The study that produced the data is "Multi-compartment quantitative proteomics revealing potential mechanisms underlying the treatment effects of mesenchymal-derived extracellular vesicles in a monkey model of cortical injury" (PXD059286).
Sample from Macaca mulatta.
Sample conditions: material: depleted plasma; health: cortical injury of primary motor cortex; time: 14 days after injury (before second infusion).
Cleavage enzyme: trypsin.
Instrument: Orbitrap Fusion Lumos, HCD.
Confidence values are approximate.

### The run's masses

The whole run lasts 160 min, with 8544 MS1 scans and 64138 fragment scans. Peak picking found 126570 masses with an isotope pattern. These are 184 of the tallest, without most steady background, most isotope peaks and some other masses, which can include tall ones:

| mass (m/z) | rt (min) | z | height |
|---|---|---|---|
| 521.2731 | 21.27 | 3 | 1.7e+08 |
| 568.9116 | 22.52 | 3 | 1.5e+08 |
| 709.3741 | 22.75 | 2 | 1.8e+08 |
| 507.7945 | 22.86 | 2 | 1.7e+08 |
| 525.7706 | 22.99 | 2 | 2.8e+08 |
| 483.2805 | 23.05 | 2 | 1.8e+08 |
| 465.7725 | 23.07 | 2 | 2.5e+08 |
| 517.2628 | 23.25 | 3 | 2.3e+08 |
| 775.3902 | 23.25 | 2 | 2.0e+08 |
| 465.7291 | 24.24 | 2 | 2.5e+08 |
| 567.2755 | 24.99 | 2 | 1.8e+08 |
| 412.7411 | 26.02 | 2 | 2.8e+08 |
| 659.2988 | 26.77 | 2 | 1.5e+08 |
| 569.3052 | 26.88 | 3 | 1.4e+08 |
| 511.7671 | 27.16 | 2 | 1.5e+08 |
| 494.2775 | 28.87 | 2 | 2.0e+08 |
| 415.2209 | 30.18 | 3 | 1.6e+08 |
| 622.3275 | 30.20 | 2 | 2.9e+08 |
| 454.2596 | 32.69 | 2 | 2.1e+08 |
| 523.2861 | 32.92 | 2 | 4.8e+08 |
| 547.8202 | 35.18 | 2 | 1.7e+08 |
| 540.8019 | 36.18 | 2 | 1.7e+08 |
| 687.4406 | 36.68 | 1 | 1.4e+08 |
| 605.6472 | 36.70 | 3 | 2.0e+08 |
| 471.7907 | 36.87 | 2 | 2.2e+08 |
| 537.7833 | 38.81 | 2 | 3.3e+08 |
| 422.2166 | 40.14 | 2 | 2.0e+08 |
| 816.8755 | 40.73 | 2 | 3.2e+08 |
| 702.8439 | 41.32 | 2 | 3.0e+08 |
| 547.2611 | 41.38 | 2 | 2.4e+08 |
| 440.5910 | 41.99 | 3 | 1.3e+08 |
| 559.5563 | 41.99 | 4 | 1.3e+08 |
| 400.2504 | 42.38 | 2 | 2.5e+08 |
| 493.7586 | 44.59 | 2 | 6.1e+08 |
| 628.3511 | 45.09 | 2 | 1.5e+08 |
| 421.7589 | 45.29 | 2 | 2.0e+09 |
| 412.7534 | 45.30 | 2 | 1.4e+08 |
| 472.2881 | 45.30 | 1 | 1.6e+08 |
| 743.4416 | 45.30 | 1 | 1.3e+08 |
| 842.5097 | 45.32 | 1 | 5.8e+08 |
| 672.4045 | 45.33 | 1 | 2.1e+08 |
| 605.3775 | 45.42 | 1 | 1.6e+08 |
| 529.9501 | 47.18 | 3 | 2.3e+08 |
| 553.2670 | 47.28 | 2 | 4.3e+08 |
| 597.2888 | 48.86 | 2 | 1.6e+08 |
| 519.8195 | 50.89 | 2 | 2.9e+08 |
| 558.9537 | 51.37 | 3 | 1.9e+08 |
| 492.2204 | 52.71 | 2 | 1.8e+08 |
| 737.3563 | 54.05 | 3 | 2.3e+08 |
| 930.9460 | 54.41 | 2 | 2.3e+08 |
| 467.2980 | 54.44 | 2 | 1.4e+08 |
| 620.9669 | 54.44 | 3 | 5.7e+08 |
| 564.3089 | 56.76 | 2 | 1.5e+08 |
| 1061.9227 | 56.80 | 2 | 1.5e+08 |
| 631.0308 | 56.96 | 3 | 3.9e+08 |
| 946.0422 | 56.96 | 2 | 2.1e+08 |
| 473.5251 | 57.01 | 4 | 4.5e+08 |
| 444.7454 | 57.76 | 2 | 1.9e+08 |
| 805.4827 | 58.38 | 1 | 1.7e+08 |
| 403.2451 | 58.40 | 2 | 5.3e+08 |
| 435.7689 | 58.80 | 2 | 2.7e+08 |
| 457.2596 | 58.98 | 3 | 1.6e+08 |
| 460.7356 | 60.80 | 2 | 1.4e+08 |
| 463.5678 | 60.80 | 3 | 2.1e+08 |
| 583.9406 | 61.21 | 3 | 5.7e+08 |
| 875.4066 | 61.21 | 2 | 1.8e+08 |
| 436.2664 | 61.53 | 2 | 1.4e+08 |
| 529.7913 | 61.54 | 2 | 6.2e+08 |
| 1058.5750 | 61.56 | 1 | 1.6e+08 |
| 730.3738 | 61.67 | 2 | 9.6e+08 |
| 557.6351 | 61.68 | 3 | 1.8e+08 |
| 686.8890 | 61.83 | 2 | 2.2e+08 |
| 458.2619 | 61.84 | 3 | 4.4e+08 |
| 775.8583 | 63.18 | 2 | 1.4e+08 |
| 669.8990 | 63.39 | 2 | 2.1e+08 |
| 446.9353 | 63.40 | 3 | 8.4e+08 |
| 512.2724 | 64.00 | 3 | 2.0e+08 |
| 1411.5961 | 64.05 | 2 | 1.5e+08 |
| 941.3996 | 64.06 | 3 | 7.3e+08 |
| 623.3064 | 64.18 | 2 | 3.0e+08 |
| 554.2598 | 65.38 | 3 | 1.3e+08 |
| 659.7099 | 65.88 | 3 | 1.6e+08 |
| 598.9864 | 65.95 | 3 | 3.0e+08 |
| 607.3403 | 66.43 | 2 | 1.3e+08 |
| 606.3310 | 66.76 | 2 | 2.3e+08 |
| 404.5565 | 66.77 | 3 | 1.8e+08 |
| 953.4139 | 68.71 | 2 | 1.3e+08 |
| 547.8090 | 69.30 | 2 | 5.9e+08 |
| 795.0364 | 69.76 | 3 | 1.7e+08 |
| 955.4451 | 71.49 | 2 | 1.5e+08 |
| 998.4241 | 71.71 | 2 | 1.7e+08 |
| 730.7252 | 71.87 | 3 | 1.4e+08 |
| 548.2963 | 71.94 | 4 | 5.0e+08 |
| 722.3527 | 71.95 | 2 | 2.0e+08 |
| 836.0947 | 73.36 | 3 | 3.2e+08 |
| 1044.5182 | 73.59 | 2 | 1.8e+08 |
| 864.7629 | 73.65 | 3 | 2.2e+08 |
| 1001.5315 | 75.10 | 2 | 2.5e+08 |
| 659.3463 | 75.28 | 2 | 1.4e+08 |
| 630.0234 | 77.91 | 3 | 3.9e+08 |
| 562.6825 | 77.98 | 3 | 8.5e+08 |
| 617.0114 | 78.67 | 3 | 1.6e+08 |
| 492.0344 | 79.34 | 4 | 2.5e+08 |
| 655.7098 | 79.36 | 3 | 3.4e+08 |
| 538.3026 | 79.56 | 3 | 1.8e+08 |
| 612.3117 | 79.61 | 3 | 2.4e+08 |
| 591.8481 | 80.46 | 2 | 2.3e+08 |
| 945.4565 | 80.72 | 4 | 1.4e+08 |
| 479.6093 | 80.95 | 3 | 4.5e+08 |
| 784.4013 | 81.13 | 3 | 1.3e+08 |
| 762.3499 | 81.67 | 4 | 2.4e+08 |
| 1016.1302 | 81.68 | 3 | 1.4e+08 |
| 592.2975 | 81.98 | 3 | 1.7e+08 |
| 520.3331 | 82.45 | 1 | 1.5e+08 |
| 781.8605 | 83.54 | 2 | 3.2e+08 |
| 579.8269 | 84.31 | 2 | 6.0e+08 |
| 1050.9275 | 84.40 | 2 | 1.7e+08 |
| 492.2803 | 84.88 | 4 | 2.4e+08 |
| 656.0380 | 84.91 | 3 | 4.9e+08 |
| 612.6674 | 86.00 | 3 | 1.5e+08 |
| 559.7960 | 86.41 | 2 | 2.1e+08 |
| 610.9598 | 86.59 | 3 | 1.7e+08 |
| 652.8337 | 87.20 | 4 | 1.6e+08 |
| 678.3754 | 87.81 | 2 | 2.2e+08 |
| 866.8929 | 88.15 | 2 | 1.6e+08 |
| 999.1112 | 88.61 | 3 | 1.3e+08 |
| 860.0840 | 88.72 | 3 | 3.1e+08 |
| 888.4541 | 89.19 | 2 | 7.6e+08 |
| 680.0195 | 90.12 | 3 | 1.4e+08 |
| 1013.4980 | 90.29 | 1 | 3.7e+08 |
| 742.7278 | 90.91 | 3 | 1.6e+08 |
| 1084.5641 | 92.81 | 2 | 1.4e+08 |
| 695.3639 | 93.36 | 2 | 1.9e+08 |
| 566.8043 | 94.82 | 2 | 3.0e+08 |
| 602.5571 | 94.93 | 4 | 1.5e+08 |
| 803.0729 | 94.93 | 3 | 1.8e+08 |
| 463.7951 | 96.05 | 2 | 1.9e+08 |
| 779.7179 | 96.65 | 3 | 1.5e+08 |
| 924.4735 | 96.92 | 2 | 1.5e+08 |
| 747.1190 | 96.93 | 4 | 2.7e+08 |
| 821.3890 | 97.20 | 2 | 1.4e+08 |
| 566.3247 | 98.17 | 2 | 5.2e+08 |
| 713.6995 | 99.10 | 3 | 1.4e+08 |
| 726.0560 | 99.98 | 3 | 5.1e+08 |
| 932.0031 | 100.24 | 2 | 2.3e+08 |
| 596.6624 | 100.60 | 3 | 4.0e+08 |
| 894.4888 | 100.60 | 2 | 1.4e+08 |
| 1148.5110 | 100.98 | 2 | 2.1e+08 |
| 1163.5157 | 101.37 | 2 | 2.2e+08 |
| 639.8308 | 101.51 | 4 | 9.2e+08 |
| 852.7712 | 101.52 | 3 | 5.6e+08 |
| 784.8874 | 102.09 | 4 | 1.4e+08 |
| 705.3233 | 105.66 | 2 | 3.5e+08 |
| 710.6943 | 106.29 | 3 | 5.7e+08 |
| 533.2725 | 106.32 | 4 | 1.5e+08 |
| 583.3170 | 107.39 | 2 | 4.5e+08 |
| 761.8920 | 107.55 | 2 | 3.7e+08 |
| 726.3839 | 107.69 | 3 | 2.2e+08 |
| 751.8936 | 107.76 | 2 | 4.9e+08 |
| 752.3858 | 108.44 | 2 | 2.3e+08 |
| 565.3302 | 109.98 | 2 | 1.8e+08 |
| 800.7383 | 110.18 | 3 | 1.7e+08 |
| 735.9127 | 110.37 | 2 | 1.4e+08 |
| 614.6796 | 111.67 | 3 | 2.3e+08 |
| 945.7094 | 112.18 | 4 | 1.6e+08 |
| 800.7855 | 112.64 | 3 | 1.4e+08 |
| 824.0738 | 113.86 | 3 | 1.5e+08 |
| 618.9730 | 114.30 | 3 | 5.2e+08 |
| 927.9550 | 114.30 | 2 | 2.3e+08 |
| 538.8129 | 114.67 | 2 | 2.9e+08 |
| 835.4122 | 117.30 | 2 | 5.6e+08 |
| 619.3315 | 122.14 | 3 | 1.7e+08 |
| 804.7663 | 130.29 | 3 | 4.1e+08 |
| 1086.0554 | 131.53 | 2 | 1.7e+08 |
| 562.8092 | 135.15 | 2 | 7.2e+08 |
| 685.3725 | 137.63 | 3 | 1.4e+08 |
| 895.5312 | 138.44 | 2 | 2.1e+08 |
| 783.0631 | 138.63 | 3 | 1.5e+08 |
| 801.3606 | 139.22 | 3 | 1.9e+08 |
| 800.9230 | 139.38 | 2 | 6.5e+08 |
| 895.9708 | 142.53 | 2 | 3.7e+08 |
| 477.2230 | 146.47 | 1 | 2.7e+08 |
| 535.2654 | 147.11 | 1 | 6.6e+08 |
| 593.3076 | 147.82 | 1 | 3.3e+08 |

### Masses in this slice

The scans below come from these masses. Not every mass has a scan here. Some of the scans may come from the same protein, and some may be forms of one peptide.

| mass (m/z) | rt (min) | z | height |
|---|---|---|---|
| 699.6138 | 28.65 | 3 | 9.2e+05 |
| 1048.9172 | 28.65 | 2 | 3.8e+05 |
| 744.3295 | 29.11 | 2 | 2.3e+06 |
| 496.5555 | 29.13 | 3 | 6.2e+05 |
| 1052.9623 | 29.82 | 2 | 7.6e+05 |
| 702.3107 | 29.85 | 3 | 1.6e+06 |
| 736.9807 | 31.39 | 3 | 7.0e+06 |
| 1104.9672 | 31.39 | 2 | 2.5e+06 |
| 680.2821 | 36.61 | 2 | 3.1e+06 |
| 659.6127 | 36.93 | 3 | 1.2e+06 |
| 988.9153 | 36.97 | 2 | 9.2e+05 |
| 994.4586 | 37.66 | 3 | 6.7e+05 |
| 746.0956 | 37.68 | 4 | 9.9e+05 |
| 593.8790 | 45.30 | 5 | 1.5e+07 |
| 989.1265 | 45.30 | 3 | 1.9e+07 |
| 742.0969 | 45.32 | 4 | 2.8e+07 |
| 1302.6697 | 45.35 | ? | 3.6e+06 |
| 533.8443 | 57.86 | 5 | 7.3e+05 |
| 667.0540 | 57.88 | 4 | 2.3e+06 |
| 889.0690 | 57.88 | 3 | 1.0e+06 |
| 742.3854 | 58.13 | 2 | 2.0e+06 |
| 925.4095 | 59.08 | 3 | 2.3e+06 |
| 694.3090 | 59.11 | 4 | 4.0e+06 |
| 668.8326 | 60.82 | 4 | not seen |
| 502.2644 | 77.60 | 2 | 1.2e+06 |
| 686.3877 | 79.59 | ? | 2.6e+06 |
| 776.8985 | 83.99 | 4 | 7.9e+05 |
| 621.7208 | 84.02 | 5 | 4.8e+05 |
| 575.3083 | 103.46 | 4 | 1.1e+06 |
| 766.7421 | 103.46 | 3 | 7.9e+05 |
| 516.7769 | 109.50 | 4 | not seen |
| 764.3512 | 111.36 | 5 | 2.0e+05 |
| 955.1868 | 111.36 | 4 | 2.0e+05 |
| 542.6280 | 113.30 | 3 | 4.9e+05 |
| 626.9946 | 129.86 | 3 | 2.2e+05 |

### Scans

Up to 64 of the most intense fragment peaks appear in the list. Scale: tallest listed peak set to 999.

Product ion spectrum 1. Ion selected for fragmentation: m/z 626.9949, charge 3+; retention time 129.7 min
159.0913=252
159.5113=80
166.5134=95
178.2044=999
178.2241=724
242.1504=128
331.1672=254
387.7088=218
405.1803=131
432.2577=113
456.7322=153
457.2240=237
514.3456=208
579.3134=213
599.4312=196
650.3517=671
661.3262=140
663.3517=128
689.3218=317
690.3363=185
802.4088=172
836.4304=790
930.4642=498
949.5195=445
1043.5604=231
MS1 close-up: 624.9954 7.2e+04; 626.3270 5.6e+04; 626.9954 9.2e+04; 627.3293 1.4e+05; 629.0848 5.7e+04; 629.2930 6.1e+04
Annotation: 836.4304 is y7, 650.3517 is y6, 930.4642 is b8, 949.5195 is y8, 689.3218 is b6, 159.0913 is immonium W, 457.2240 is b8-NH3++, 1043.5604 is b9, 579.3134 is y5, 802.4088 is b7, 456.7322 is b8-H2O++, 661.3262 is a6, 405.1803 is internal AFDA, 242.1504 is internal IQ
Top hit: GPC[Carbamidomethyl]RAFIQLWAFDAVK (probable, 90%)

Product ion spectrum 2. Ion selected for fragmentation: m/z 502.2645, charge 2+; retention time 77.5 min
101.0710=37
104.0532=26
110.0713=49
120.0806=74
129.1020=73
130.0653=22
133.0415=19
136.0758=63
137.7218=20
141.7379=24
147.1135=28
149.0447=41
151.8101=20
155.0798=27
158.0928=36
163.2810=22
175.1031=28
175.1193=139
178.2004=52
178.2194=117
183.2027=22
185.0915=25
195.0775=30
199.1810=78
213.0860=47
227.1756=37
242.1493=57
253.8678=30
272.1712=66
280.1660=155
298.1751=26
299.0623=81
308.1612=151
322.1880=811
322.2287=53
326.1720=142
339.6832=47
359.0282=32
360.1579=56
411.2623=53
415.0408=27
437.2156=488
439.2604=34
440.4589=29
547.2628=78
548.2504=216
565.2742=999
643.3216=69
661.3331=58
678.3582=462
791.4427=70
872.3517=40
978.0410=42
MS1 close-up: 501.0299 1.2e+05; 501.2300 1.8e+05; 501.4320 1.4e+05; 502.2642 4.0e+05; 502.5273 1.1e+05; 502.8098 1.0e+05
Annotation: 565.2742 is y4, 322.1880 is y2, 437.2156 is y3, 678.3582 is y5, 548.2504 is y4-NH3, 308.1612 is b3-H2O, 326.1720 is b3, 175.1193 is y1, 547.2628 is y4-H2O, 199.1810 is internal LL-CO, 120.0806 is immonium F, 791.4427 is y6, 661.3331 is y5-NH3, 242.1493 is internal LQ, 411.2623 is a4, 339.6832 is y5++, 213.0860 is b2, 227.1756 is internal LL, 101.0710 is immonium Q, 158.0928 is y1-NH3, 439.2604 is b4, 195.0775 is b2-H2O, 298.1751 is a3, 185.0915 is a2
Top hit: [Glu->pyro-Glu]-ETLLQDFR (likely, 70%) or something else (unlikely, 30%)

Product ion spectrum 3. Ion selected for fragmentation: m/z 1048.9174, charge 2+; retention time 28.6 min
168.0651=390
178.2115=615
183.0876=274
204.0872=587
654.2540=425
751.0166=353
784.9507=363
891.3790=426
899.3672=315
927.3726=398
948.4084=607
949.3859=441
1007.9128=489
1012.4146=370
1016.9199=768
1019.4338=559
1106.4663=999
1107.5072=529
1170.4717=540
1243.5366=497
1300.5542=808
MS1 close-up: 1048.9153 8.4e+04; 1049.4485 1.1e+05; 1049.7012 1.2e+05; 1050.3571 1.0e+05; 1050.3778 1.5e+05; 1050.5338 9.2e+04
Annotation: 1106.4663 is y11-CH4SO, 1300.5542 is y13-CH4SO, 1016.9199 is prec-CH4SO++, 948.4084 is y9-CH4SO, 1019.4338 is y10-CH4SO, 1170.4717 is y11, 1243.5366 is y12-CH4SO, 891.3790 is y8-CH4SO, 927.3726 is b8, 1012.4146 is y9, 899.3672 is a8
Top hit: EDSC[Carbamidomethyl]QLGHSAGPC[Carbamidomethyl]MGM[Oxidation]TSR (unlikely, 30%) or EDSC[Carbamidomethyl]QLGHSAGPC[Carbamidomethyl]M[Oxidation]GMTSR (unlikely, 30%) or something else (possible, 40%)

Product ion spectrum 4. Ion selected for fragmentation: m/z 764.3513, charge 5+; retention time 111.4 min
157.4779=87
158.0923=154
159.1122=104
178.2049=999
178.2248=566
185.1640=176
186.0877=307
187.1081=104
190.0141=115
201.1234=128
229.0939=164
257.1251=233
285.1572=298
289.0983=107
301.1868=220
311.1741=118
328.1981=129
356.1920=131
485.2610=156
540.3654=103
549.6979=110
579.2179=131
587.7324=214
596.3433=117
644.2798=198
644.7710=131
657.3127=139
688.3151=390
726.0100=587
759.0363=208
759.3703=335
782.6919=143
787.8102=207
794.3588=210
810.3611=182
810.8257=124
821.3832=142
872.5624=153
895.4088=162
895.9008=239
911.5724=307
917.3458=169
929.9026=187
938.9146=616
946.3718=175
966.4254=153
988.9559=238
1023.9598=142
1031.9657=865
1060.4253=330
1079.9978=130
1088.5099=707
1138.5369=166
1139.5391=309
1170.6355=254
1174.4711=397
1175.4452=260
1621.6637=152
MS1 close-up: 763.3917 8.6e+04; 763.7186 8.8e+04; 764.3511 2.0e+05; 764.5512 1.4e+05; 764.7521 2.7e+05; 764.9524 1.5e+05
Annotation: 1031.9657 is y19++, 1088.5099 is y20++, 938.9146 is y17++, 726.0100 is y20+++, 1174.4711 is b10, 688.3151 is y19+++, 759.3703 is y21+++ isotope, 1060.4253 is b9, 186.0877 is internal AN, 285.1572 is internal NAV, 257.1251 is internal ANA, 587.7324 is b10++, 794.3588 is y6, 759.0363 is y21+++, 644.2798 is b11++, 929.9026 is y17-H2O++, 810.3611 is y14++, 946.3718 is b8, 229.0939 is internal NN, 895.4088 is y16++, 158.0923 is y1-NH3, 966.4254 is y8, 356.1920 is internal ANAV, 579.2179 is b10-NH3++, 1079.9978 is y20-NH3++, 201.1234 is internal IS, 187.1081 is internal SV, 159.1122 is internal SV-CO
Top hit: GMVHDENYNNLANAVISVSGINHDVTSGDHGDYFR (probable, 90%)

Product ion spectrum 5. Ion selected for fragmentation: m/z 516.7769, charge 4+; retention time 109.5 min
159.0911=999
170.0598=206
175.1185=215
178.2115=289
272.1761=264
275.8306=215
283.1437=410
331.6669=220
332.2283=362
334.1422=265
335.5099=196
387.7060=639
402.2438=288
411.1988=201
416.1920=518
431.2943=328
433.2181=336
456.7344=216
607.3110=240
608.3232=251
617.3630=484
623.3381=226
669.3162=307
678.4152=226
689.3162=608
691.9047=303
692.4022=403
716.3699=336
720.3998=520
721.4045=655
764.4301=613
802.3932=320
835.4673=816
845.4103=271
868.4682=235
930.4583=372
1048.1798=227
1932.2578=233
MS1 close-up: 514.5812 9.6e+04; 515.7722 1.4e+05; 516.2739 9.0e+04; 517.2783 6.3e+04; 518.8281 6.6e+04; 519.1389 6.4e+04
Relative to scan 1, the neutral mass is about 185.12 Da heavier. Recurring here: scan 1's b6, b7 and b8. Shifted by that mass: scan 1's y5 to 764.4301 (y7 here), y6 to 835.4673 (y8 here).
Annotation: 159.0911 is immonium W, 835.4673 is y8, 764.4301 is y7, 689.3162 is b6, 617.3630 is y6, 930.4583 is b8, 332.2283 is y3, 431.2943 is y4, 802.3932 is b7, 623.3381 is y11-NH3++, 456.7344 is b8-H2O++
Top hit: GPC[Carbamidomethyl]RAFIQLWAFDAVKGK (probable, 90%)

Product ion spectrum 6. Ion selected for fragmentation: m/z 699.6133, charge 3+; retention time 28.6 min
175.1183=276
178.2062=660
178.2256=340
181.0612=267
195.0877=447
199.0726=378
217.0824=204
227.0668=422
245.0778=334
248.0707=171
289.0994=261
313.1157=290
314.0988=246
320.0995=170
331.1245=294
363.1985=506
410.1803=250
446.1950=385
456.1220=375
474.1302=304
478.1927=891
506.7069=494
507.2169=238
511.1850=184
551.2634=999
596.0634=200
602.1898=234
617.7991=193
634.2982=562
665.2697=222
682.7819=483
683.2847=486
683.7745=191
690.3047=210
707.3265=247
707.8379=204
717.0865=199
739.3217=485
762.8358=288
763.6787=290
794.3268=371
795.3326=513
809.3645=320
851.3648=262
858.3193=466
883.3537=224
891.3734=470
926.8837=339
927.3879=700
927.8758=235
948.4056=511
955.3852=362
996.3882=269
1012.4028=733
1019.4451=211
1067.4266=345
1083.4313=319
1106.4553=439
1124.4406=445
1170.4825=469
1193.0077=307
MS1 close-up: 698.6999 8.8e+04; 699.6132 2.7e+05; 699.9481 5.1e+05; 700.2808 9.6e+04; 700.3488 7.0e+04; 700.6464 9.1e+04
Annotation: 551.2634 is y5, 478.1927 is y8++, 1012.4028 is y9, 927.3879 is y17++ isotope, 634.2982 is y6-CH4SO, 948.4056 is y9-CH4SO, 363.1985 is y3, 506.7069 is y9++, 683.2847 is y13++ isotope, 739.3217 is y14++, 682.7819 is y13++, 1170.4825 is y11, 858.3193 is y7, 195.0877 is internal GH, 1124.4406 is b11-H2O, 227.0668 is b2-H2O, 446.1950 is y8-CH4SO++, 794.3268 is y7-CH4SO, 955.3852 is y8, 1067.4266 is b10-H2O, 926.8837 is y17++, 245.0778 is b2, 1083.4313 is y10, 474.1302 is b4-H2O, 175.1183 is y1, 996.3882 is b9-H2O, 851.3648 is y16-CH4SO++, 289.0994 is internal C[Carbamidomethyl]Q, 707.3265 is y14-CH4SO++, 314.0988 is b3-H2O, 602.1898 is b5-H2O, 883.3537 is y16++, 1019.4451 is y10-CH4SO, 217.0824 is a2, 248.0707 is internal SC[Carbamidomethyl]
Top hit: EDSC[Carbamidomethyl]QLGHSAGPC[Carbamidomethyl]M[Oxidation]GMTSR (confident, 98%)

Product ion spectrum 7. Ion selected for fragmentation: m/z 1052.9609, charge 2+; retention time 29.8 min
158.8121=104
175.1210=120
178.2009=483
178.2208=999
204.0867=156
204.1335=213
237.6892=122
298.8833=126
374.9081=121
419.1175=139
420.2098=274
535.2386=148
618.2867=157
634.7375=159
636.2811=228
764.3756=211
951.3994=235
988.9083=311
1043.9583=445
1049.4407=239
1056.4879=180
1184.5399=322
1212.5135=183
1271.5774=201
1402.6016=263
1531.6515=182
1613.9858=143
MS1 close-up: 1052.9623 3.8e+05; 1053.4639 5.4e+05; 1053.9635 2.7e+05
Annotation: 1043.9583 is prec-H2O++, 1184.5399 is y11, 988.9083 is y18++, 420.2098 is y4, 1402.6016 is y13, 1049.4407 is b10, 951.3994 is b17++, 636.2811 is y6, 204.1335 is y2, 764.3756 is y7, 1271.5774 is y12, 1212.5135 is b11, 1531.6515 is y14, 1056.4879 is y9, 535.2386 is y5
Top hit: KGVC[Carbamidomethyl]EEMSGAYEKTDTDGK (confident, 99%)

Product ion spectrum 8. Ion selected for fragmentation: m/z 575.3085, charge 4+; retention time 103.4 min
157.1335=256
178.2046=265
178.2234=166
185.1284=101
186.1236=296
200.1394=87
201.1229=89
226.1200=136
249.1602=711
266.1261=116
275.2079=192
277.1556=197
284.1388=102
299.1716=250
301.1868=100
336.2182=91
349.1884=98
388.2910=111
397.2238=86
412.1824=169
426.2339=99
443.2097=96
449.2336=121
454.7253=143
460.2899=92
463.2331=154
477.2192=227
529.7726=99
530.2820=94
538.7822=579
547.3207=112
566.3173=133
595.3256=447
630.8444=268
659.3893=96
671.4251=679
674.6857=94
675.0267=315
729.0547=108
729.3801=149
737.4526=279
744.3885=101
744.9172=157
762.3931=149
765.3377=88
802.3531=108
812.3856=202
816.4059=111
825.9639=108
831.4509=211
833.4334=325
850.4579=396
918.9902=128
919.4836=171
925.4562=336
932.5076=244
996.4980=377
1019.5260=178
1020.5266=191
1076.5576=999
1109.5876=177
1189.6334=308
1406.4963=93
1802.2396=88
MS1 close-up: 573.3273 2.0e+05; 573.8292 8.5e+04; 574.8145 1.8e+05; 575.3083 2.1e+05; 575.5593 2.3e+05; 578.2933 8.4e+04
Annotation: 1076.5576 is y9, 249.1602 is a2, 671.4251 is y5, 538.7822 is y9++, 595.3256 is y10++, 925.4562 is b7, 1189.6334 is y10, 186.1236 is internal GK, 630.8444 is y11++, 157.1335 is internal LA-CO, 299.1716 is internal NLA, 932.5076 is y7, 831.4509 is y6, 277.1556 is b2, 275.2079 is y2, 1020.5266 is b8-H2O, 1019.5260 is y8, 1109.5876 is b9, 919.4836 is y15++ isotope, 463.2331 is b7++, 454.7253 is b7-NH3++, 918.9902 is y15++, 388.2910 is y3, 729.0547 is y18+++, 284.1388 is internal PW, 185.1284 is internal LA, 529.7726 is y9-H2O++, 349.1884 is internal YGK, 674.6857 is y17+++, 336.2182 is y5++, 397.2238 is y10+++
Top hit: IYGKWYNLAIGSTC[Carbamidomethyl]PWLKK (confident, 98%)

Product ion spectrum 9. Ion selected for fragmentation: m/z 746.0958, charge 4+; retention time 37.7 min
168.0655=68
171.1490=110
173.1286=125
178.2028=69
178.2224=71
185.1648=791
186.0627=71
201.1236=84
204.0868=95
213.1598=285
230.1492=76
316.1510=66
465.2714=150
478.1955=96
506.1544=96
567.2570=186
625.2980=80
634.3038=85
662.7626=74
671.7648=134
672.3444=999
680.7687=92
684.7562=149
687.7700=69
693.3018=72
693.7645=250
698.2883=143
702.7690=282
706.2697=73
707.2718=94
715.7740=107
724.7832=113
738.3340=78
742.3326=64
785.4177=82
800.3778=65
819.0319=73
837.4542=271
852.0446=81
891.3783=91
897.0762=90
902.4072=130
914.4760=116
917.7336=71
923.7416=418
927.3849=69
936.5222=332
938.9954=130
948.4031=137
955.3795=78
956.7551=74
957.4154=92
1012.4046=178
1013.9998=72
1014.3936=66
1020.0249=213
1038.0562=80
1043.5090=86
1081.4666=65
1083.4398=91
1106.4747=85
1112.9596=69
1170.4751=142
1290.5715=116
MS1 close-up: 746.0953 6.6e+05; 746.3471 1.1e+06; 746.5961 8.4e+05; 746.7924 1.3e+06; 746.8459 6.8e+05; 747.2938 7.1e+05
Compared with scan 6, the neutral mass is about 884.54 Da heavier. Shared peaks include scan 6's y8, y8++, y9, y10 and y11.
Annotation: 185.1648 is a2, 923.7416 is y25+++, 213.1598 is b2, 567.2570 is y5, 1012.4046 is y9, 698.2883 is y6, 1170.4751 is y11, 948.4031 is y9-CH4SO, 478.1955 is y8++, 1083.4398 is y10, 891.3783 is y8-CH4SO, 1106.4747 is y11-CH4SO, 955.3795 is y8, 956.7551 is y26+++, 1013.9998 is b19++, 1112.9596 is y20++, 316.1510 is internal VTD
Top hit: LVTDVTKKEDSC[Carbamidomethyl]QLGHSAGPC[Carbamidomethyl]MGM[Oxidation]TSR (probable, 90%)
Probably co-isolated: SISC[Carbamidomethyl]EEIPGQQSR (2+), giving 201.1236 is b2, 672.3444 is y6, 706.2697 is b6, 914.4760 is y8, 1043.5090 is y9, 1290.5715 is y11

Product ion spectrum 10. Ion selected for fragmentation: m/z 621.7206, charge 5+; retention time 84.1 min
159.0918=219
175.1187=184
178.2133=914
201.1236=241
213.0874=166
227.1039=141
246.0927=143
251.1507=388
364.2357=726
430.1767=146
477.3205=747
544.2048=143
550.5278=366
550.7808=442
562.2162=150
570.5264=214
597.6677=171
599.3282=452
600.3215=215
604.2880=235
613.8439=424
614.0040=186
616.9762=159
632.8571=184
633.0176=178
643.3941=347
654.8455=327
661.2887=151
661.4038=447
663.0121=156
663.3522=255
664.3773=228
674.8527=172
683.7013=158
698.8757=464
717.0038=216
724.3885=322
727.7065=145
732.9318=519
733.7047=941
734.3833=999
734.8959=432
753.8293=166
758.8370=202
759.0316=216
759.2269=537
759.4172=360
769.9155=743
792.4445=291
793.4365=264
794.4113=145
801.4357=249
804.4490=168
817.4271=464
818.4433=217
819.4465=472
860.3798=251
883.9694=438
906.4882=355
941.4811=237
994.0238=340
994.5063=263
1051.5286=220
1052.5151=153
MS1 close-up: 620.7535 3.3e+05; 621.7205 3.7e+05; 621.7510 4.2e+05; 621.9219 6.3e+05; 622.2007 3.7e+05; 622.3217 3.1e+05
Annotation: 733.7047 is y21+++, 477.3205 is b4, 769.9155 is y15++, 364.2357 is b3, 819.4465 is y16++, 698.8757 is y13++, 599.3282 is y11++, 661.4038 is b6, 550.7808 is b10-H2O++, 883.9694 is y17++, 251.1507 is b2, 906.4882 is b8, 643.3941 is b6-H2O, 994.0238 is y19++, 654.8455 is y12-NH3++, 792.4445 is b7, 663.3522 is y12++, 801.4357 is y7, 664.3773 is y6, 1051.5286 is y20++, 175.1187 is y1, 213.0874 is internal PD, 663.0121 is y19+++, 562.2162 is internal PDGYE, 430.1767 is internal PSMN, 246.0927 is internal MN
Top hit: IHILPSMNPDGYEVAAAQGPNKHGYLVGR (confident, 99%)

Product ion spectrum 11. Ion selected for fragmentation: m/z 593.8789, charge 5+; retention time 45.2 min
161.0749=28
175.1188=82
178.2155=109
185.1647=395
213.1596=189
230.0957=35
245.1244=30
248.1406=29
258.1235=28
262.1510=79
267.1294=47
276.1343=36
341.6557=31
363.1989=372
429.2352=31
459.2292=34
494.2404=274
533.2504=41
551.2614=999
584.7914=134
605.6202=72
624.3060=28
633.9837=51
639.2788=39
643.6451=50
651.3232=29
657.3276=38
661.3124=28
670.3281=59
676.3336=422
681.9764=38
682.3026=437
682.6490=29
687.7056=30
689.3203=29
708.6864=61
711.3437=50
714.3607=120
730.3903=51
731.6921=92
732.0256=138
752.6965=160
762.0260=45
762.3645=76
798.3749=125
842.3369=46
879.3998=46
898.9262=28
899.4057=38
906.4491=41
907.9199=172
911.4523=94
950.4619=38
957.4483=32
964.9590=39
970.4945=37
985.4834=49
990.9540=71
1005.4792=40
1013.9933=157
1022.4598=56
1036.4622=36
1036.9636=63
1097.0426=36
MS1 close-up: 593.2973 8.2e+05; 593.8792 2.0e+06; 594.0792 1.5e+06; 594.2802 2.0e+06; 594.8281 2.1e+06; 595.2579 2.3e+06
Relative to scan 9, the neutral mass is about 16.00 Da lighter. Shared peaks include scan 9's b2 and b19++. Shifted by that mass: that scan's y5 to 551.2614, y6 to 682.3026.
Annotation: 551.2614 is y5, 682.3026 is y6, 676.3336 is b19+++, 185.1647 is a2, 363.1989 is y3, 494.2404 is y4, 213.1596 is b2, 1013.9933 is b19++, 175.1188 is y1, 262.1510 is y2, 762.3645 is b21+++ isotope, 708.6864 is b20+++, 985.4834 is b18++, 267.1294 is y5-H2O++, 842.3369 is y7, 762.0260 is b21+++, 906.4491 is b16++, 533.2504 is y5-H2O, 1005.4792 is b19-NH3++, 657.3276 is b18+++, 276.1343 is y5++, 429.2352 is b4, 341.6557 is y6++, 245.1244 is y2-NH3
Top hit: LVTDVTKKEDSC[Carbamidomethyl]QLGHSAGPC[Carbamidomethyl]MGMTSR (probable, 90%)

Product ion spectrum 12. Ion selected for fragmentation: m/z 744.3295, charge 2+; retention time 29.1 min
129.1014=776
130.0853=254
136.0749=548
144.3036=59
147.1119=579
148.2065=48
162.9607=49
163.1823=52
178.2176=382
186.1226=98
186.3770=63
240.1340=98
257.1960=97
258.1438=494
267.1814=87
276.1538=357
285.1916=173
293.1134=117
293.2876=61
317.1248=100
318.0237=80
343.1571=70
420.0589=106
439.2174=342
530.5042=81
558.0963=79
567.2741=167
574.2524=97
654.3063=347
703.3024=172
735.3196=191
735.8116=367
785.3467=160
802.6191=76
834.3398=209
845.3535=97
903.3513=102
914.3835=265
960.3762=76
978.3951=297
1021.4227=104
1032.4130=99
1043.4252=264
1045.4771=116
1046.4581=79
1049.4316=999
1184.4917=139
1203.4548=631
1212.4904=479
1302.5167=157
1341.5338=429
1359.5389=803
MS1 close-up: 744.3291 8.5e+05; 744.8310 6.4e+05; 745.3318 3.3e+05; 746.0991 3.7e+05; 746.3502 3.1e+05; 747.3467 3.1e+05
Against scan 7, this peptide measures about 617.26 Da lighter. Shared peaks include that scan's b10 and b11. Shifted by that mass: scan 7's y7 to 147.1119 (y1 here), y9 to 439.2174 (y3 here), y11 to 567.2741 (y5 here), y12 to 654.3063 (y6 here), y13 to 785.3467 (y7 here).
Annotation: 1049.4316 is b10, 1359.5389 is y12, 129.1014 is y1-H2O, 1203.4548 is y10, 147.1119 is y1, 136.0749 is immonium Y, 258.1438 is y2-H2O, 1212.4904 is b11, 1341.5338 is b12, 735.8116 is prec-NH3++, 276.1538 is y2, 654.3063 is y6, 439.2174 is y3, 978.3951 is b9, 914.3835 is y8, 1043.4252 is y9, 130.0853 is y1-NH3, 834.3398 is b7, 735.3196 is prec-H2O++, 285.1916 is b3, 703.3024 is b6, 567.2741 is y5, 785.3467 is y7, 1302.5167 is y11, 1184.4917 is a11, 293.1134 is internal YE, 903.3513 is b8-H2O, 317.1248 is internal GVC[Carbamidomethyl], 1032.4130 is b10-NH3, 186.1226 is b2, 257.1960 is a3, 574.2524 is b5, 267.1814 is b3-H2O, 960.3762 is b9-H2O
Top hit: KGVC[Carbamidomethyl]EEMSGAYEK (confident, 99%)

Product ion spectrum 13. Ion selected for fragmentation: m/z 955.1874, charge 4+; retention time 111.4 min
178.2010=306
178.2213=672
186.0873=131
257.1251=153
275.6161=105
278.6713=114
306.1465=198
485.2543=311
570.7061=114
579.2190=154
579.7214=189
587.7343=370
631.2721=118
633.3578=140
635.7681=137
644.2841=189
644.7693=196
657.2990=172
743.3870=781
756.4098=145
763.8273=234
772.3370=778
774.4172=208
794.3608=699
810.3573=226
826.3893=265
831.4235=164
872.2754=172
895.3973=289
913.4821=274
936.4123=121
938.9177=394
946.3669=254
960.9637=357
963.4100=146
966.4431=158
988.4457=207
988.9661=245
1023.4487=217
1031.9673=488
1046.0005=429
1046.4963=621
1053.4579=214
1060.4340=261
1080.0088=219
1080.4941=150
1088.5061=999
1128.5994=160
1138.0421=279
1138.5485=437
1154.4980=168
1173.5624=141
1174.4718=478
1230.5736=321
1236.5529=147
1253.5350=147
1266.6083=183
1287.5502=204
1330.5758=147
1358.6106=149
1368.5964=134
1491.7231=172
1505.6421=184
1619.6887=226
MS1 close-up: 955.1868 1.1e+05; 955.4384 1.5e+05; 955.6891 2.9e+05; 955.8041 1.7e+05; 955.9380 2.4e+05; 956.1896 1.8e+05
The same neutral mass as scan 4, in a different charge state and at about the same time. Recurring here: scan 4's b10++, b11++, y6, y14++, y16++, y17++, y19++ and y20++.
Annotation: 1088.5061 is y20++, 772.3370 is b14++, 794.3608 is y6, 1031.9673 is y19++, 1174.4718 is b10, 1138.5485 is y21++ isotope, 938.9177 is y17++, 587.7343 is b10++, 1230.5736 is y23++, 485.2543 is y3, 895.3973 is y16++, 1138.0421 is y21++, 1060.4340 is b9, 946.3669 is b8, 763.8273 is b14-NH3++, 810.3573 is y14++, 1619.6887 is y14, 1080.0088 is y20-NH3++, 1023.4487 is y19-NH3++, 1053.4579 is y9, 988.4457 is y18++, 1287.5502 is b11, 579.7214 is b10-NH3++ isotope, 644.2841 is b11++, 1505.6421 is y13, 657.2990 is y5, 1154.4980 is y10, 579.2190 is b10-NH3++, 257.1251 is internal ANA, 1253.5350 is y11, 1173.5624 is y22++, 635.7681 is b11-NH3++, 1368.5964 is y12, 186.0873 is internal AN
Top hit: GMVHDENYNNLANAVISVSGINHDVTSGDHGDYFR (confident, 99%)

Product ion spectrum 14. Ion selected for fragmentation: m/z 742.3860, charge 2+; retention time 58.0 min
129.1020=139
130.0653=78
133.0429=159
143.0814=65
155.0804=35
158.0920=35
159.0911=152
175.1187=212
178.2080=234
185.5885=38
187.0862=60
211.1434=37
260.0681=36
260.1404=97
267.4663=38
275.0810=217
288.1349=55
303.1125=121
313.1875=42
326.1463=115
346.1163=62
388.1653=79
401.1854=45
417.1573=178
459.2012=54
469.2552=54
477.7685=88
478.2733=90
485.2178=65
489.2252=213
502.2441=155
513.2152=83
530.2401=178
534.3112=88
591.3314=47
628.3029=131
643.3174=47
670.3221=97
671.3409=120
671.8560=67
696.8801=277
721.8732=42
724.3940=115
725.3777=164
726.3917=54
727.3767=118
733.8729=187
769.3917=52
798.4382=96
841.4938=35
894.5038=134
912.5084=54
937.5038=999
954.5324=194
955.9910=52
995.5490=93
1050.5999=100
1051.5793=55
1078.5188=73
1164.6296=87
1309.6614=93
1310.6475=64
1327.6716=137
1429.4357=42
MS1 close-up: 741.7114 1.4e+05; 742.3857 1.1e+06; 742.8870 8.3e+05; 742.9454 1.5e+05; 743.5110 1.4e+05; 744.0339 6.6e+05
Annotation: 937.5038 is y8-NH3, 275.0810 is internal C[Carbamidomethyl]N, 489.2252 is y4, 175.1187 is y1, 954.5324 is y8, 733.8729 is prec-NH3++, 417.1573 is b4, 530.2401 is b5, 133.0429 is immonium C(cam), 502.2441 is a5, 628.3029 is y5-NH3, 303.1125 is b3, 671.3409 is y11++, 727.3767 is y6-NH3, 1050.5999 is y9-NH3, 995.5490 is b9, 1309.6614 is b12, 478.2733 is y8++ isotope, 534.3112 is y9++, 477.7685 is y8++, 1164.6296 is y10-NH3, 513.2152 is b5-NH3, 388.1653 is internal C[Carbamidomethyl]NL, 485.2178 is internal C[Carbamidomethyl]NLP, 143.0814 is b2, 346.1163 is internal AC[Carbamidomethyl]N, 469.2552 is y8-NH3++, 459.2012 is internal AC[Carbamidomethyl]NL, 591.3314 is y10++, 211.1434 is internal LP, 155.0804 is internal GP, 158.0920 is y1-NH3
Top hit: AAC[Carbamidomethyl]NLPIVRGPC[Carbamidomethyl]R (confident, 99%)

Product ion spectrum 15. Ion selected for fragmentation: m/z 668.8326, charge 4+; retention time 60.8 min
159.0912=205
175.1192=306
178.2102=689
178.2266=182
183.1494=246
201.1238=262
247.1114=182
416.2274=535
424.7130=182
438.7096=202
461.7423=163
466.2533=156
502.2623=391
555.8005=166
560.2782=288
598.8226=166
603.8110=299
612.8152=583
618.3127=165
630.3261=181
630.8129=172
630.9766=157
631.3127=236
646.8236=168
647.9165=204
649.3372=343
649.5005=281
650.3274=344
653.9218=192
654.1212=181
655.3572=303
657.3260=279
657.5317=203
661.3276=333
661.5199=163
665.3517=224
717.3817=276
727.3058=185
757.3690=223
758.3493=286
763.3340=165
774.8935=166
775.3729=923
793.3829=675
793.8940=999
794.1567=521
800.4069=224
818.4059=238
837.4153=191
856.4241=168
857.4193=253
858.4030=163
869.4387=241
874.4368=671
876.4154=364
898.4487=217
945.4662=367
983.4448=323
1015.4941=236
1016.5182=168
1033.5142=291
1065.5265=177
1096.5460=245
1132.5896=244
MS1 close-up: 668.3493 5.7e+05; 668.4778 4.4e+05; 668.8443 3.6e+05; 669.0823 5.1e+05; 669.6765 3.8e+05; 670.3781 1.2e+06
Annotation: 793.3829 is y13++, 502.2623 is y4, 945.4662 is y8, 876.4154 is b8, 175.1192 is y1, 631.3127 is y5, 898.4487 is y15++, 159.0912 is immonium W, 438.7096 is b8++, 630.3261 is y10++, 763.3340 is b7, 858.4030 is b8-H2O
Top hit: YGGPNHHLPLPDNWKSQVEPETR isolated at M+1 (probable, 90%)

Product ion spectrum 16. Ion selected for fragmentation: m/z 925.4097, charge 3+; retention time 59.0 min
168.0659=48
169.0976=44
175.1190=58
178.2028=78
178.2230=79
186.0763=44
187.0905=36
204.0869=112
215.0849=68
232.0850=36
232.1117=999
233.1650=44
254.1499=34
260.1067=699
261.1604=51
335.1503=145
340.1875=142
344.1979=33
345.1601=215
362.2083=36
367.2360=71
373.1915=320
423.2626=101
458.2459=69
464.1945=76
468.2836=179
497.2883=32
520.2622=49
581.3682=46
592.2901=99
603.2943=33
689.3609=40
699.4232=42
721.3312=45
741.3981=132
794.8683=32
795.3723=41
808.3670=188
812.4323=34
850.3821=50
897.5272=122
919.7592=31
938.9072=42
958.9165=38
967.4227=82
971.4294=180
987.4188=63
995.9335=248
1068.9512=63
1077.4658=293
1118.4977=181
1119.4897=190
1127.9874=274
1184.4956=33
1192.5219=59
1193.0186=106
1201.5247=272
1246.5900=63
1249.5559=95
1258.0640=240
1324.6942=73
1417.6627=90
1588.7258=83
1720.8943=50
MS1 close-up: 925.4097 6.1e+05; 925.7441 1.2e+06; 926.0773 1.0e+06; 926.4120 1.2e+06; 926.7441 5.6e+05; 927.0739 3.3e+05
Annotation: 232.1117 is a2, 260.1067 is b2, 373.1915 is b3, 1077.4658 is y18++, 1127.9874 is y19++, 1201.5247 is y20++, 995.9335 is y17++, 1258.0640 is y21++, 808.3670 is y6, 1118.4977 is y8, 971.4294 is y7, 335.1503 is y2, 1193.0186 is y20-NH3++, 592.2901 is y4, 1249.5559 is y21-NH3++, 1417.6627 is y11, 1588.7258 is y13, 967.4227 is y16++, 464.1945 is y3, 987.4188 is y17-NH3++, 1246.5900 is y9, 1068.9512 is y18-NH3++, 1192.5219 is y20-H2O++, 175.1190 is y1, 261.1604 is internal LF, 850.3821 is y14-NH3++, 520.2622 is b4, 721.3312 is y5, 233.1650 is internal LF-CO, 938.9072 is y15++, 795.3723 is y13++ isotope, 958.9165 is y16-NH3++, 362.2083 is internal LFT, 344.1979 is internal LFT-H2O, 603.2943 is b5-H2O, 794.8683 is y13++
Top hit: C[Carbamidomethyl]VLFTYGGC[Carbamidomethyl]QGNGNKFYSEKEC[Carbamidomethyl]R (confident, 99%)

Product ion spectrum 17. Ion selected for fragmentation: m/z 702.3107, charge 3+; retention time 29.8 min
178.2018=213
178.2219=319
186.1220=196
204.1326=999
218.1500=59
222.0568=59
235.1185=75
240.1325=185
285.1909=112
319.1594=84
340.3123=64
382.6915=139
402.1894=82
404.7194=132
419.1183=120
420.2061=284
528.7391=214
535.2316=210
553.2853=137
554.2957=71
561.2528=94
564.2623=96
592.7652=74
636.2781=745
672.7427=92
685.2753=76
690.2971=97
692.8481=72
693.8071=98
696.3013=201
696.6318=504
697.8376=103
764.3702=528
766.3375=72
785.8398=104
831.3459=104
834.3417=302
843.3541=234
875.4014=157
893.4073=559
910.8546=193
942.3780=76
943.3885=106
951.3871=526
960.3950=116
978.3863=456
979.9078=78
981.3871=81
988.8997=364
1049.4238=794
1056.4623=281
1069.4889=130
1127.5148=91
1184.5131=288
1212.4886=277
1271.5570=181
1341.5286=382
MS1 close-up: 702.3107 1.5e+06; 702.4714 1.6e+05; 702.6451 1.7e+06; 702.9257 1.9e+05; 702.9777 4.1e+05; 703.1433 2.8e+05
The same neutral mass as scan 7, in a different charge state and at about the same time. Recurring here: scan 7's b17++, y2, y4, y5, y6, y7, y12 and y18++.
Annotation: 204.1326 is y2, 1049.4238 is b10, 636.2781 is y6, 893.4073 is y8, 764.3702 is y7, 951.3871 is b17++, 696.6318 is prec-NH3+++, 978.3863 is b9, 1341.5286 is b12, 988.8997 is y18++, 834.3417 is b7, 1184.5131 is y11, 420.2061 is y4, 1056.4623 is y9, 1212.4886 is b11, 843.3541 is b15++, 528.7391 is y9++, 535.2316 is y5, 696.3013 is prec-H2O+++, 186.1220 is b2, 910.8546 is y16++, 1271.5570 is y12, 875.4014 is y8-H2O, 382.6915 is y7++, 419.1183 is internal C[Carbamidomethyl]EE, 960.3950 is y17++, 285.1909 is b3, 785.8398 is b14++, 564.2623 is y10++, 1127.5148 is y10, 319.1594 is y3, 402.1894 is y4-H2O, 979.9078 is b18++, 942.3780 is b17-H2O++, 592.7652 is y11++, 766.3375 is y14++
Top hit: KGVC[Carbamidomethyl]EEMSGAYEKTDTDGK (confident, 99%)

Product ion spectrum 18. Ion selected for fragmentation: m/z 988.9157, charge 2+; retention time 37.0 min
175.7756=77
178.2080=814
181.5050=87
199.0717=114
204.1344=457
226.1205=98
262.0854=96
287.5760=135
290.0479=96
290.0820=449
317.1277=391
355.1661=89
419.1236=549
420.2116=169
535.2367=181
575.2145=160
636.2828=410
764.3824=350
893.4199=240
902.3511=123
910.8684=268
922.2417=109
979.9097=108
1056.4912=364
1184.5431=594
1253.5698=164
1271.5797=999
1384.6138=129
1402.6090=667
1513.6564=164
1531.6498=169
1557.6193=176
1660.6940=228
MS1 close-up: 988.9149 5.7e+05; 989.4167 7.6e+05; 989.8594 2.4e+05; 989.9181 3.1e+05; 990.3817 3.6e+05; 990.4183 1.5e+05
Compared with scan 7, the neutral mass is about 128.09 Da lighter. The peaks in common include scan 7's y5, y6, y7, y9, y11, y12, y13 and y14.
Annotation: 1271.5797 is y12, 1402.6090 is y13, 1184.5431 is y11, 419.1236 is internal C[Carbamidomethyl]EE, 204.1344 is y2, 290.0820 is internal C[Carbamidomethyl]E, 636.2828 is y6, 317.1277 is b3, 1056.4912 is y9, 764.3824 is y7, 910.8684 is y16++, 893.4199 is y8, 1660.6940 is y15, 535.2367 is y5, 1557.6193 is b14, 1531.6498 is y14, 420.2116 is y4, 1253.5698 is y12-H2O, 1513.6564 is y14-H2O, 575.2145 is b5, 1384.6138 is y13-H2O, 902.3511 is y16-NH3++, 979.9097 is prec-H2O++, 262.0854 is internal C[Carbamidomethyl]E-CO
Top hit: GVC[Carbamidomethyl]EEMSGAYEKTDTDGK (confident, 99%)

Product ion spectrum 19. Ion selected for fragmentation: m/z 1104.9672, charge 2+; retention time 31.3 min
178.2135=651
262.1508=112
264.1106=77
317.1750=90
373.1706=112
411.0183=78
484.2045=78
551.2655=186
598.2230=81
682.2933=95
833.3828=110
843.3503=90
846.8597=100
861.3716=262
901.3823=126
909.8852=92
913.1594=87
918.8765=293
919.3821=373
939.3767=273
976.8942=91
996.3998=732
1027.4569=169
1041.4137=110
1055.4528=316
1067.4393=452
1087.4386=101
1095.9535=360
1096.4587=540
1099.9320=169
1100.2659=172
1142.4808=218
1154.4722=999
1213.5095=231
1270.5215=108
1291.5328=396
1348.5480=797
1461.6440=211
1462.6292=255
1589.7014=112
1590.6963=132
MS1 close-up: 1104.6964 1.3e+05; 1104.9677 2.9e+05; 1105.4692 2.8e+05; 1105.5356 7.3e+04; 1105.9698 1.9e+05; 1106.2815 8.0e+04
Relative to scan 11, this peptide measures about 756.44 Da lighter. The peaks in common include that scan's y2, y5 and y6.
Annotation: 1154.4722 is y11, 1348.5480 is y13, 996.3998 is y9, 1096.4587 is prec-NH3++, 1067.4393 is y10, 1291.5328 is y12, 919.3821 is y17++ isotope, 1095.9535 is prec-H2O++, 1055.4528 is b9, 918.8765 is y17++, 939.3767 is y8, 861.3716 is b7, 1213.5095 is b11, 1142.4808 is b10, 1461.6440 is y14, 551.2655 is y5, 1027.4569 is a9, 1590.6963 is y15 isotope, 901.3823 is b8-NH3, 262.1508 is y2, 373.1706 is b3, 1589.7014 is y15, 833.3828 is a7, 682.2933 is y6, 909.8852 is y17-H2O++, 843.3503 is b7-H2O
Top hit: KEDSC[Carbamidomethyl]QLGHSAGPC[Carbamidomethyl]MGMTSR (confident, 99%)

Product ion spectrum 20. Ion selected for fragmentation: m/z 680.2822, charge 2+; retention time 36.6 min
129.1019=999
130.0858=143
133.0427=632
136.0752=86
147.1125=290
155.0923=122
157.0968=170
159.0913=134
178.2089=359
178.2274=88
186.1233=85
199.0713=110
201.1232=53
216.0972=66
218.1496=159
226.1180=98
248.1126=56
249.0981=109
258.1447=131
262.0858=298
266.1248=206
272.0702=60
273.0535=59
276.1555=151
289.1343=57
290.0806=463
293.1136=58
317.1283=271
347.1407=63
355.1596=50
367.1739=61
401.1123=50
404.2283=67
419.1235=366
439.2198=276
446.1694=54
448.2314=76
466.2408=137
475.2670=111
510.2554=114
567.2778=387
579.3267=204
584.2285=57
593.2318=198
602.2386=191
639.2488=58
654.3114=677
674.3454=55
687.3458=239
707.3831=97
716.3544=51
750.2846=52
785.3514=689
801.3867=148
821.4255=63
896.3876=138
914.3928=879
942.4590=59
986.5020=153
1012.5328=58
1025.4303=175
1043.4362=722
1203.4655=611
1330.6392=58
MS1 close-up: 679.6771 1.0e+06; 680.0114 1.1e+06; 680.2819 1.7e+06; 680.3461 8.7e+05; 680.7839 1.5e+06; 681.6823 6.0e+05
Compared with scan 12, this peptide measures about 128.09 Da lighter. Shared peaks include scan 12's y2, y3, y5, y6, y7, y8, y9 and y10. Shifted by that mass: scan 12's b3 to 157.0968 (b2 here), b5 to 446.1694 (b4 here).
Annotation: 129.1019 is a2, 914.3928 is y8, 1043.4362 is y9, 785.3514 is y7, 654.3114 is y6, 133.0427 is immonium C(cam), 1203.4655 is y10, 290.0806 is internal C[Carbamidomethyl]E, 567.2778 is y5, 419.1235 is internal C[Carbamidomethyl]EE, 262.0858 is internal C[Carbamidomethyl]E-CO, 147.1125 is y1, 439.2198 is y3, 317.1283 is b3, 593.2318 is y10-H2O++, 602.2386 is y10++, 1025.4303 is y9-H2O, 157.0968 is b2, 276.1555 is y2, 130.0858 is y1-NH3, 896.3876 is y8-H2O, 258.1447 is y2-H2O, 510.2554 is y4, 136.0752 is immonium Y, 216.0972 is internal SGA, 347.1407 is internal MSGA, 272.0702 is internal C[Carbamidomethyl]E-H2O, 293.1136 is internal YE, 289.1343 is a3, 446.1694 is b4, 401.1123 is internal C[Carbamidomethyl]EE-H2O
Top hit: GVC[Carbamidomethyl]EEMSGAYEK (confident, 99%)
Probably co-isolated: HQTVLQNTEGKNPDAWAK (3+), giving 218.1496 is y2, 266.1248 is b2, 367.1739 is b3, 404.2283 is y3, 466.2408 is b4, 475.2670 is y4, 579.3267 is b5, 687.3458 is y6, 707.3831 is b6, 801.3867 is y7, 821.4255 is b7, 986.5020 is y9, 1330.6392 is y12

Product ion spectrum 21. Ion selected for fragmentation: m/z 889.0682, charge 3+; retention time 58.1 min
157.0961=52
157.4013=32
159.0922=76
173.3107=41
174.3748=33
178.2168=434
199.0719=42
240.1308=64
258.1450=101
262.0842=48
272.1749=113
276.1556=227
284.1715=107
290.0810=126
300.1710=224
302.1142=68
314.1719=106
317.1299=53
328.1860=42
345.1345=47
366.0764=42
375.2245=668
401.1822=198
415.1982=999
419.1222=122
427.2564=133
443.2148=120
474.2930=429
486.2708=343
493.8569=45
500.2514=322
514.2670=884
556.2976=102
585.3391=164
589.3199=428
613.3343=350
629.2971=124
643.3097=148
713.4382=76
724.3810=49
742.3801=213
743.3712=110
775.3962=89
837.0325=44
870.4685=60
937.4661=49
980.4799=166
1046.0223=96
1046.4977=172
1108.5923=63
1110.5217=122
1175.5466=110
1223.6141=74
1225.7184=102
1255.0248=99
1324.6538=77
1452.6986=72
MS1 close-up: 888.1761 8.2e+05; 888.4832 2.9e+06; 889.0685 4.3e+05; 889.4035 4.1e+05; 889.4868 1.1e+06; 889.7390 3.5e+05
Compared with scan 18, this peptide measures about 688.37 Da heavier. The peaks in common include that scan's b3. Moved by the same mass: that scan's y4 to 1108.5923 (y9 here), y5 to 1223.6141 (y10 here), y6 to 1324.6538 (y11 here).
Annotation: 980.4799 is y17++, 1110.5217 is y19++, 284.1715 is y2, 1324.6538 is y11, 1223.6141 is y10, 1108.5923 is y9, 317.1299 is b3, 157.0961 is b2
Top hit: GVC[Carbamidomethyl]EEMSGAYEKTDTDGKFLYHK (probable, 90%)

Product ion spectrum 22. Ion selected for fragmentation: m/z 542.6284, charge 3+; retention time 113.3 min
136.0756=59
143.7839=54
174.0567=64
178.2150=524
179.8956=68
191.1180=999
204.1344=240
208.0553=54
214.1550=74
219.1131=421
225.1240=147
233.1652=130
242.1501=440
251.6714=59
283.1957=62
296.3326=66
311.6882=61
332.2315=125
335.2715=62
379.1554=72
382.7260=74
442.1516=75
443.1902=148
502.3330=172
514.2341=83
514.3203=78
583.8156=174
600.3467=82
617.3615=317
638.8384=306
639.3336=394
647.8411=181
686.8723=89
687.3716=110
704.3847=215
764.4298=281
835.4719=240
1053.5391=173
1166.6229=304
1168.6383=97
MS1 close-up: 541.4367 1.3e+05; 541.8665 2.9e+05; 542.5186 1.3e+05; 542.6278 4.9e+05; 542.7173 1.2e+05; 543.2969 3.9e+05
Relative to scan 5, the neutral mass is about 438.22 Da lighter. The peaks in common include that scan's y3, y6, y7 and y8.
Annotation: 191.1180 is a2, 242.1501 is internal IQ, 219.1131 is b2, 639.3336 is y11-NH3++, 617.3615 is y6, 638.8384 is y11-H2O++, 1166.6229 is y10, 764.4298 is y7, 835.4719 is y8, 204.1344 is y2, 704.3847 is y12++, 647.8411 is y11++, 583.8156 is y10++, 1053.5391 is y9, 502.3330 is y5, 332.2315 is y3, 214.1550 is internal IQ-CO, 251.6714 is y5++
Top hit: AFIQLW[Dioxidation]AFDAVKGK (probable, 90%)

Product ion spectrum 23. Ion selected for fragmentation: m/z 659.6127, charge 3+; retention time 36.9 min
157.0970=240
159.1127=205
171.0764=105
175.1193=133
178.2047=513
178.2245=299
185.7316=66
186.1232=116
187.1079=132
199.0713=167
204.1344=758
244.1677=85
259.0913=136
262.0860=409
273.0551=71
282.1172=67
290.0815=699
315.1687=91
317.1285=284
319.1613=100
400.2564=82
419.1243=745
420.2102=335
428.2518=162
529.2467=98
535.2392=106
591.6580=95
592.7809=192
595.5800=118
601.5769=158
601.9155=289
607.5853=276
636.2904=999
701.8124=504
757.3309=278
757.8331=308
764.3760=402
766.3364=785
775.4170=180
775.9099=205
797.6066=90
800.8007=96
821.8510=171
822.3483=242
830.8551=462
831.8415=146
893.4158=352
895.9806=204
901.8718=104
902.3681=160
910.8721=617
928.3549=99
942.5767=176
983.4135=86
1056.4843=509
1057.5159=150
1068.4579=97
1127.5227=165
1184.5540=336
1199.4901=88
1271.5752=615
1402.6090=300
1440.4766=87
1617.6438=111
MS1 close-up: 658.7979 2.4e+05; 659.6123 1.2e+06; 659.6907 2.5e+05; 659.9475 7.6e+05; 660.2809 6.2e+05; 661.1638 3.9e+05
The same neutral mass as scan 18, at another charge and at about the same time. Shared peaks include that scan's y6, y7, y8, y9, y11, y12, y13 and y16++.
Annotation: 636.2904 is y6, 766.3364 is y14++, 204.1344 is y2, 419.1243 is internal C[Carbamidomethyl]EE, 290.0815 is internal C[Carbamidomethyl]E, 910.8721 is y16++, 1271.5752 is y12, 1056.4843 is y9, 701.8124 is y13++, 830.8551 is y15++, 262.0860 is internal C[Carbamidomethyl]E-CO, 764.3760 is y7, 893.4158 is y8, 1184.5540 is y11, 420.2102 is y4, 757.8331 is y14-H2O++ isotope, 1402.6090 is y13, 317.1285 is b3, 757.3309 is y14-H2O++, 607.5853 is y16+++, 822.3483 is y15-NH3++, 157.0970 is b2, 592.7809 is y11++, 821.8510 is y15-H2O++, 1127.5227 is y10, 902.3681 is y16-NH3++, 259.0913 is internal EE, 187.1079 is y2-NH3, 186.1232 is y2-H2O, 535.2392 is y5, 901.8718 is y16-H2O++, 319.1613 is y3
Top hit: GVC[Carbamidomethyl]EEMSGAYEKTDTDGK (confident, 99%)

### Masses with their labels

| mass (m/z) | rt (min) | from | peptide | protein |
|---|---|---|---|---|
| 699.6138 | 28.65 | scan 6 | EDSC[Carbamidomethyl]QLGHSAGPC[Carbamidomethyl]M[Oxidation]GMTSR | Protein AMBP (G7NG46) |
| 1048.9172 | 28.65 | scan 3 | EDSC[Carbamidomethyl]QLGHSAGPC[Carbamidomethyl]MGM[Oxidation]TSR (only a guess) | Protein AMBP (G7NG46), if the peptide is right |
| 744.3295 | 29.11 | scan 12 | KGVC[Carbamidomethyl]EEMSGAYEK | Protein AMBP (G7NG46) |
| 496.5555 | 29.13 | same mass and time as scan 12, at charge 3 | KGVC[Carbamidomethyl]EEMSGAYEK | Protein AMBP (G7NG46) |
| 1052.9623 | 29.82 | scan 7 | KGVC[Carbamidomethyl]EEMSGAYEKTDTDGK | Protein AMBP (G7NG46) |
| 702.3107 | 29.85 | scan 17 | KGVC[Carbamidomethyl]EEMSGAYEKTDTDGK | Protein AMBP (G7NG46) |
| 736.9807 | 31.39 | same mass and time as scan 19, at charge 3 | KEDSC[Carbamidomethyl]QLGHSAGPC[Carbamidomethyl]MGMTSR | Protein AMBP (G7NG46) |
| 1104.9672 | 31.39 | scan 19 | KEDSC[Carbamidomethyl]QLGHSAGPC[Carbamidomethyl]MGMTSR | Protein AMBP (G7NG46) |
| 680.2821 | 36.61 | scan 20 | GVC[Carbamidomethyl]EEMSGAYEK | Protein AMBP (G7NG46) |
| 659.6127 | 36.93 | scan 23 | GVC[Carbamidomethyl]EEMSGAYEKTDTDGK | Protein AMBP (G7NG46) |
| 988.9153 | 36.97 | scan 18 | GVC[Carbamidomethyl]EEMSGAYEKTDTDGK | Protein AMBP (G7NG46) |
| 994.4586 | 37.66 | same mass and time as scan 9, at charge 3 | LVTDVTKKEDSC[Carbamidomethyl]QLGHSAGPC[Carbamidomethyl]MGM[Oxidation]TSR | Protein AMBP (G7NG46) |
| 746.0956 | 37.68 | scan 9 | LVTDVTKKEDSC[Carbamidomethyl]QLGHSAGPC[Carbamidomethyl]MGM[Oxidation]TSR | Protein AMBP (G7NG46) |
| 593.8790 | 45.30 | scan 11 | LVTDVTKKEDSC[Carbamidomethyl]QLGHSAGPC[Carbamidomethyl]MGMTSR | Protein AMBP (G7NG46) |
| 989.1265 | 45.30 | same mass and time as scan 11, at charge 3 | LVTDVTKKEDSC[Carbamidomethyl]QLGHSAGPC[Carbamidomethyl]MGMTSR | Protein AMBP (G7NG46) |
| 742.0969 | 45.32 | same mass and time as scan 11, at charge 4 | LVTDVTKKEDSC[Carbamidomethyl]QLGHSAGPC[Carbamidomethyl]MGMTSR | Protein AMBP (G7NG46) |
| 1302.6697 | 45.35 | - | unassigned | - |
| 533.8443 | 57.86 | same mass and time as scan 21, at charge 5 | GVC[Carbamidomethyl]EEMSGAYEKTDTDGKFLYHK | Protein AMBP (G7NG46) |
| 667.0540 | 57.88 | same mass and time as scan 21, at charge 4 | GVC[Carbamidomethyl]EEMSGAYEKTDTDGKFLYHK | Protein AMBP (G7NG46) |
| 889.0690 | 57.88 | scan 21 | GVC[Carbamidomethyl]EEMSGAYEKTDTDGKFLYHK | Protein AMBP (G7NG46) |
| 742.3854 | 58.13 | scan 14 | AAC[Carbamidomethyl]NLPIVRGPC[Carbamidomethyl]R | Protein AMBP (G7NG46) |
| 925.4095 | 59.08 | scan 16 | C[Carbamidomethyl]VLFTYGGC[Carbamidomethyl]QGNGNKFYSEKEC[Carbamidomethyl]R | Protein AMBP (G7NG46) |
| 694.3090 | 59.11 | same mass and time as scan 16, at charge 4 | C[Carbamidomethyl]VLFTYGGC[Carbamidomethyl]QGNGNKFYSEKEC[Carbamidomethyl]R | Protein AMBP (G7NG46) |
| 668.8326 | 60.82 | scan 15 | YGGPNHHLPLPDNWKSQVEPETR isolated at M+1 | CPN1 |
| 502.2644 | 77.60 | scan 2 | [Glu->pyro-Glu]-ETLLQDFR (uncertain) | Protein AMBP (G7NG46), if the peptide is right |
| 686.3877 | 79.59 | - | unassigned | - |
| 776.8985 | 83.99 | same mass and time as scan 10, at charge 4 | IHILPSMNPDGYEVAAAQGPNKHGYLVGR | CPN1 |
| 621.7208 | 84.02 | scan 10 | IHILPSMNPDGYEVAAAQGPNKHGYLVGR | CPN1 |
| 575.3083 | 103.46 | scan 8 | IYGKWYNLAIGSTC[Carbamidomethyl]PWLKK | Protein AMBP (G7NG46) |
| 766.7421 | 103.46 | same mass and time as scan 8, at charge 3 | IYGKWYNLAIGSTC[Carbamidomethyl]PWLKK | Protein AMBP (G7NG46) |
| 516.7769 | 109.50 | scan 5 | GPC[Carbamidomethyl]RAFIQLWAFDAVKGK | Protein AMBP (G7NG46) |
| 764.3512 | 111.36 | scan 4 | GMVHDENYNNLANAVISVSGINHDVTSGDHGDYFR | CPN1 |
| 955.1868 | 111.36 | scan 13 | GMVHDENYNNLANAVISVSGINHDVTSGDHGDYFR | CPN1 |
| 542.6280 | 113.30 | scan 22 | AFIQLW[Dioxidation]AFDAVKGK | Protein AMBP (G7NG46) |
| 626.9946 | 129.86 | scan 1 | GPC[Carbamidomethyl]RAFIQLWAFDAVK | Protein AMBP (G7NG46) |

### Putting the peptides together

- Scans 1, 5, 6, 7, 8, 9, 11, 12, 14, 16, 17, 18, 19, 20, 21, 22 and 23: 14 peptides of Protein AMBP (EGK_07399, G7NG46). These scans cover residues 40-58, 88-111, 220-246 and 285-334 of its 352 residues. Scans 2 and 3 may belong here too.
- Scans 4, 10, 13 and 15: 3 peptides of Carboxypeptidase N catalytic chain (CPN1, F6XVC9). These scans cover residues 123-151, 176-198 and 344-378 of its 459 residues.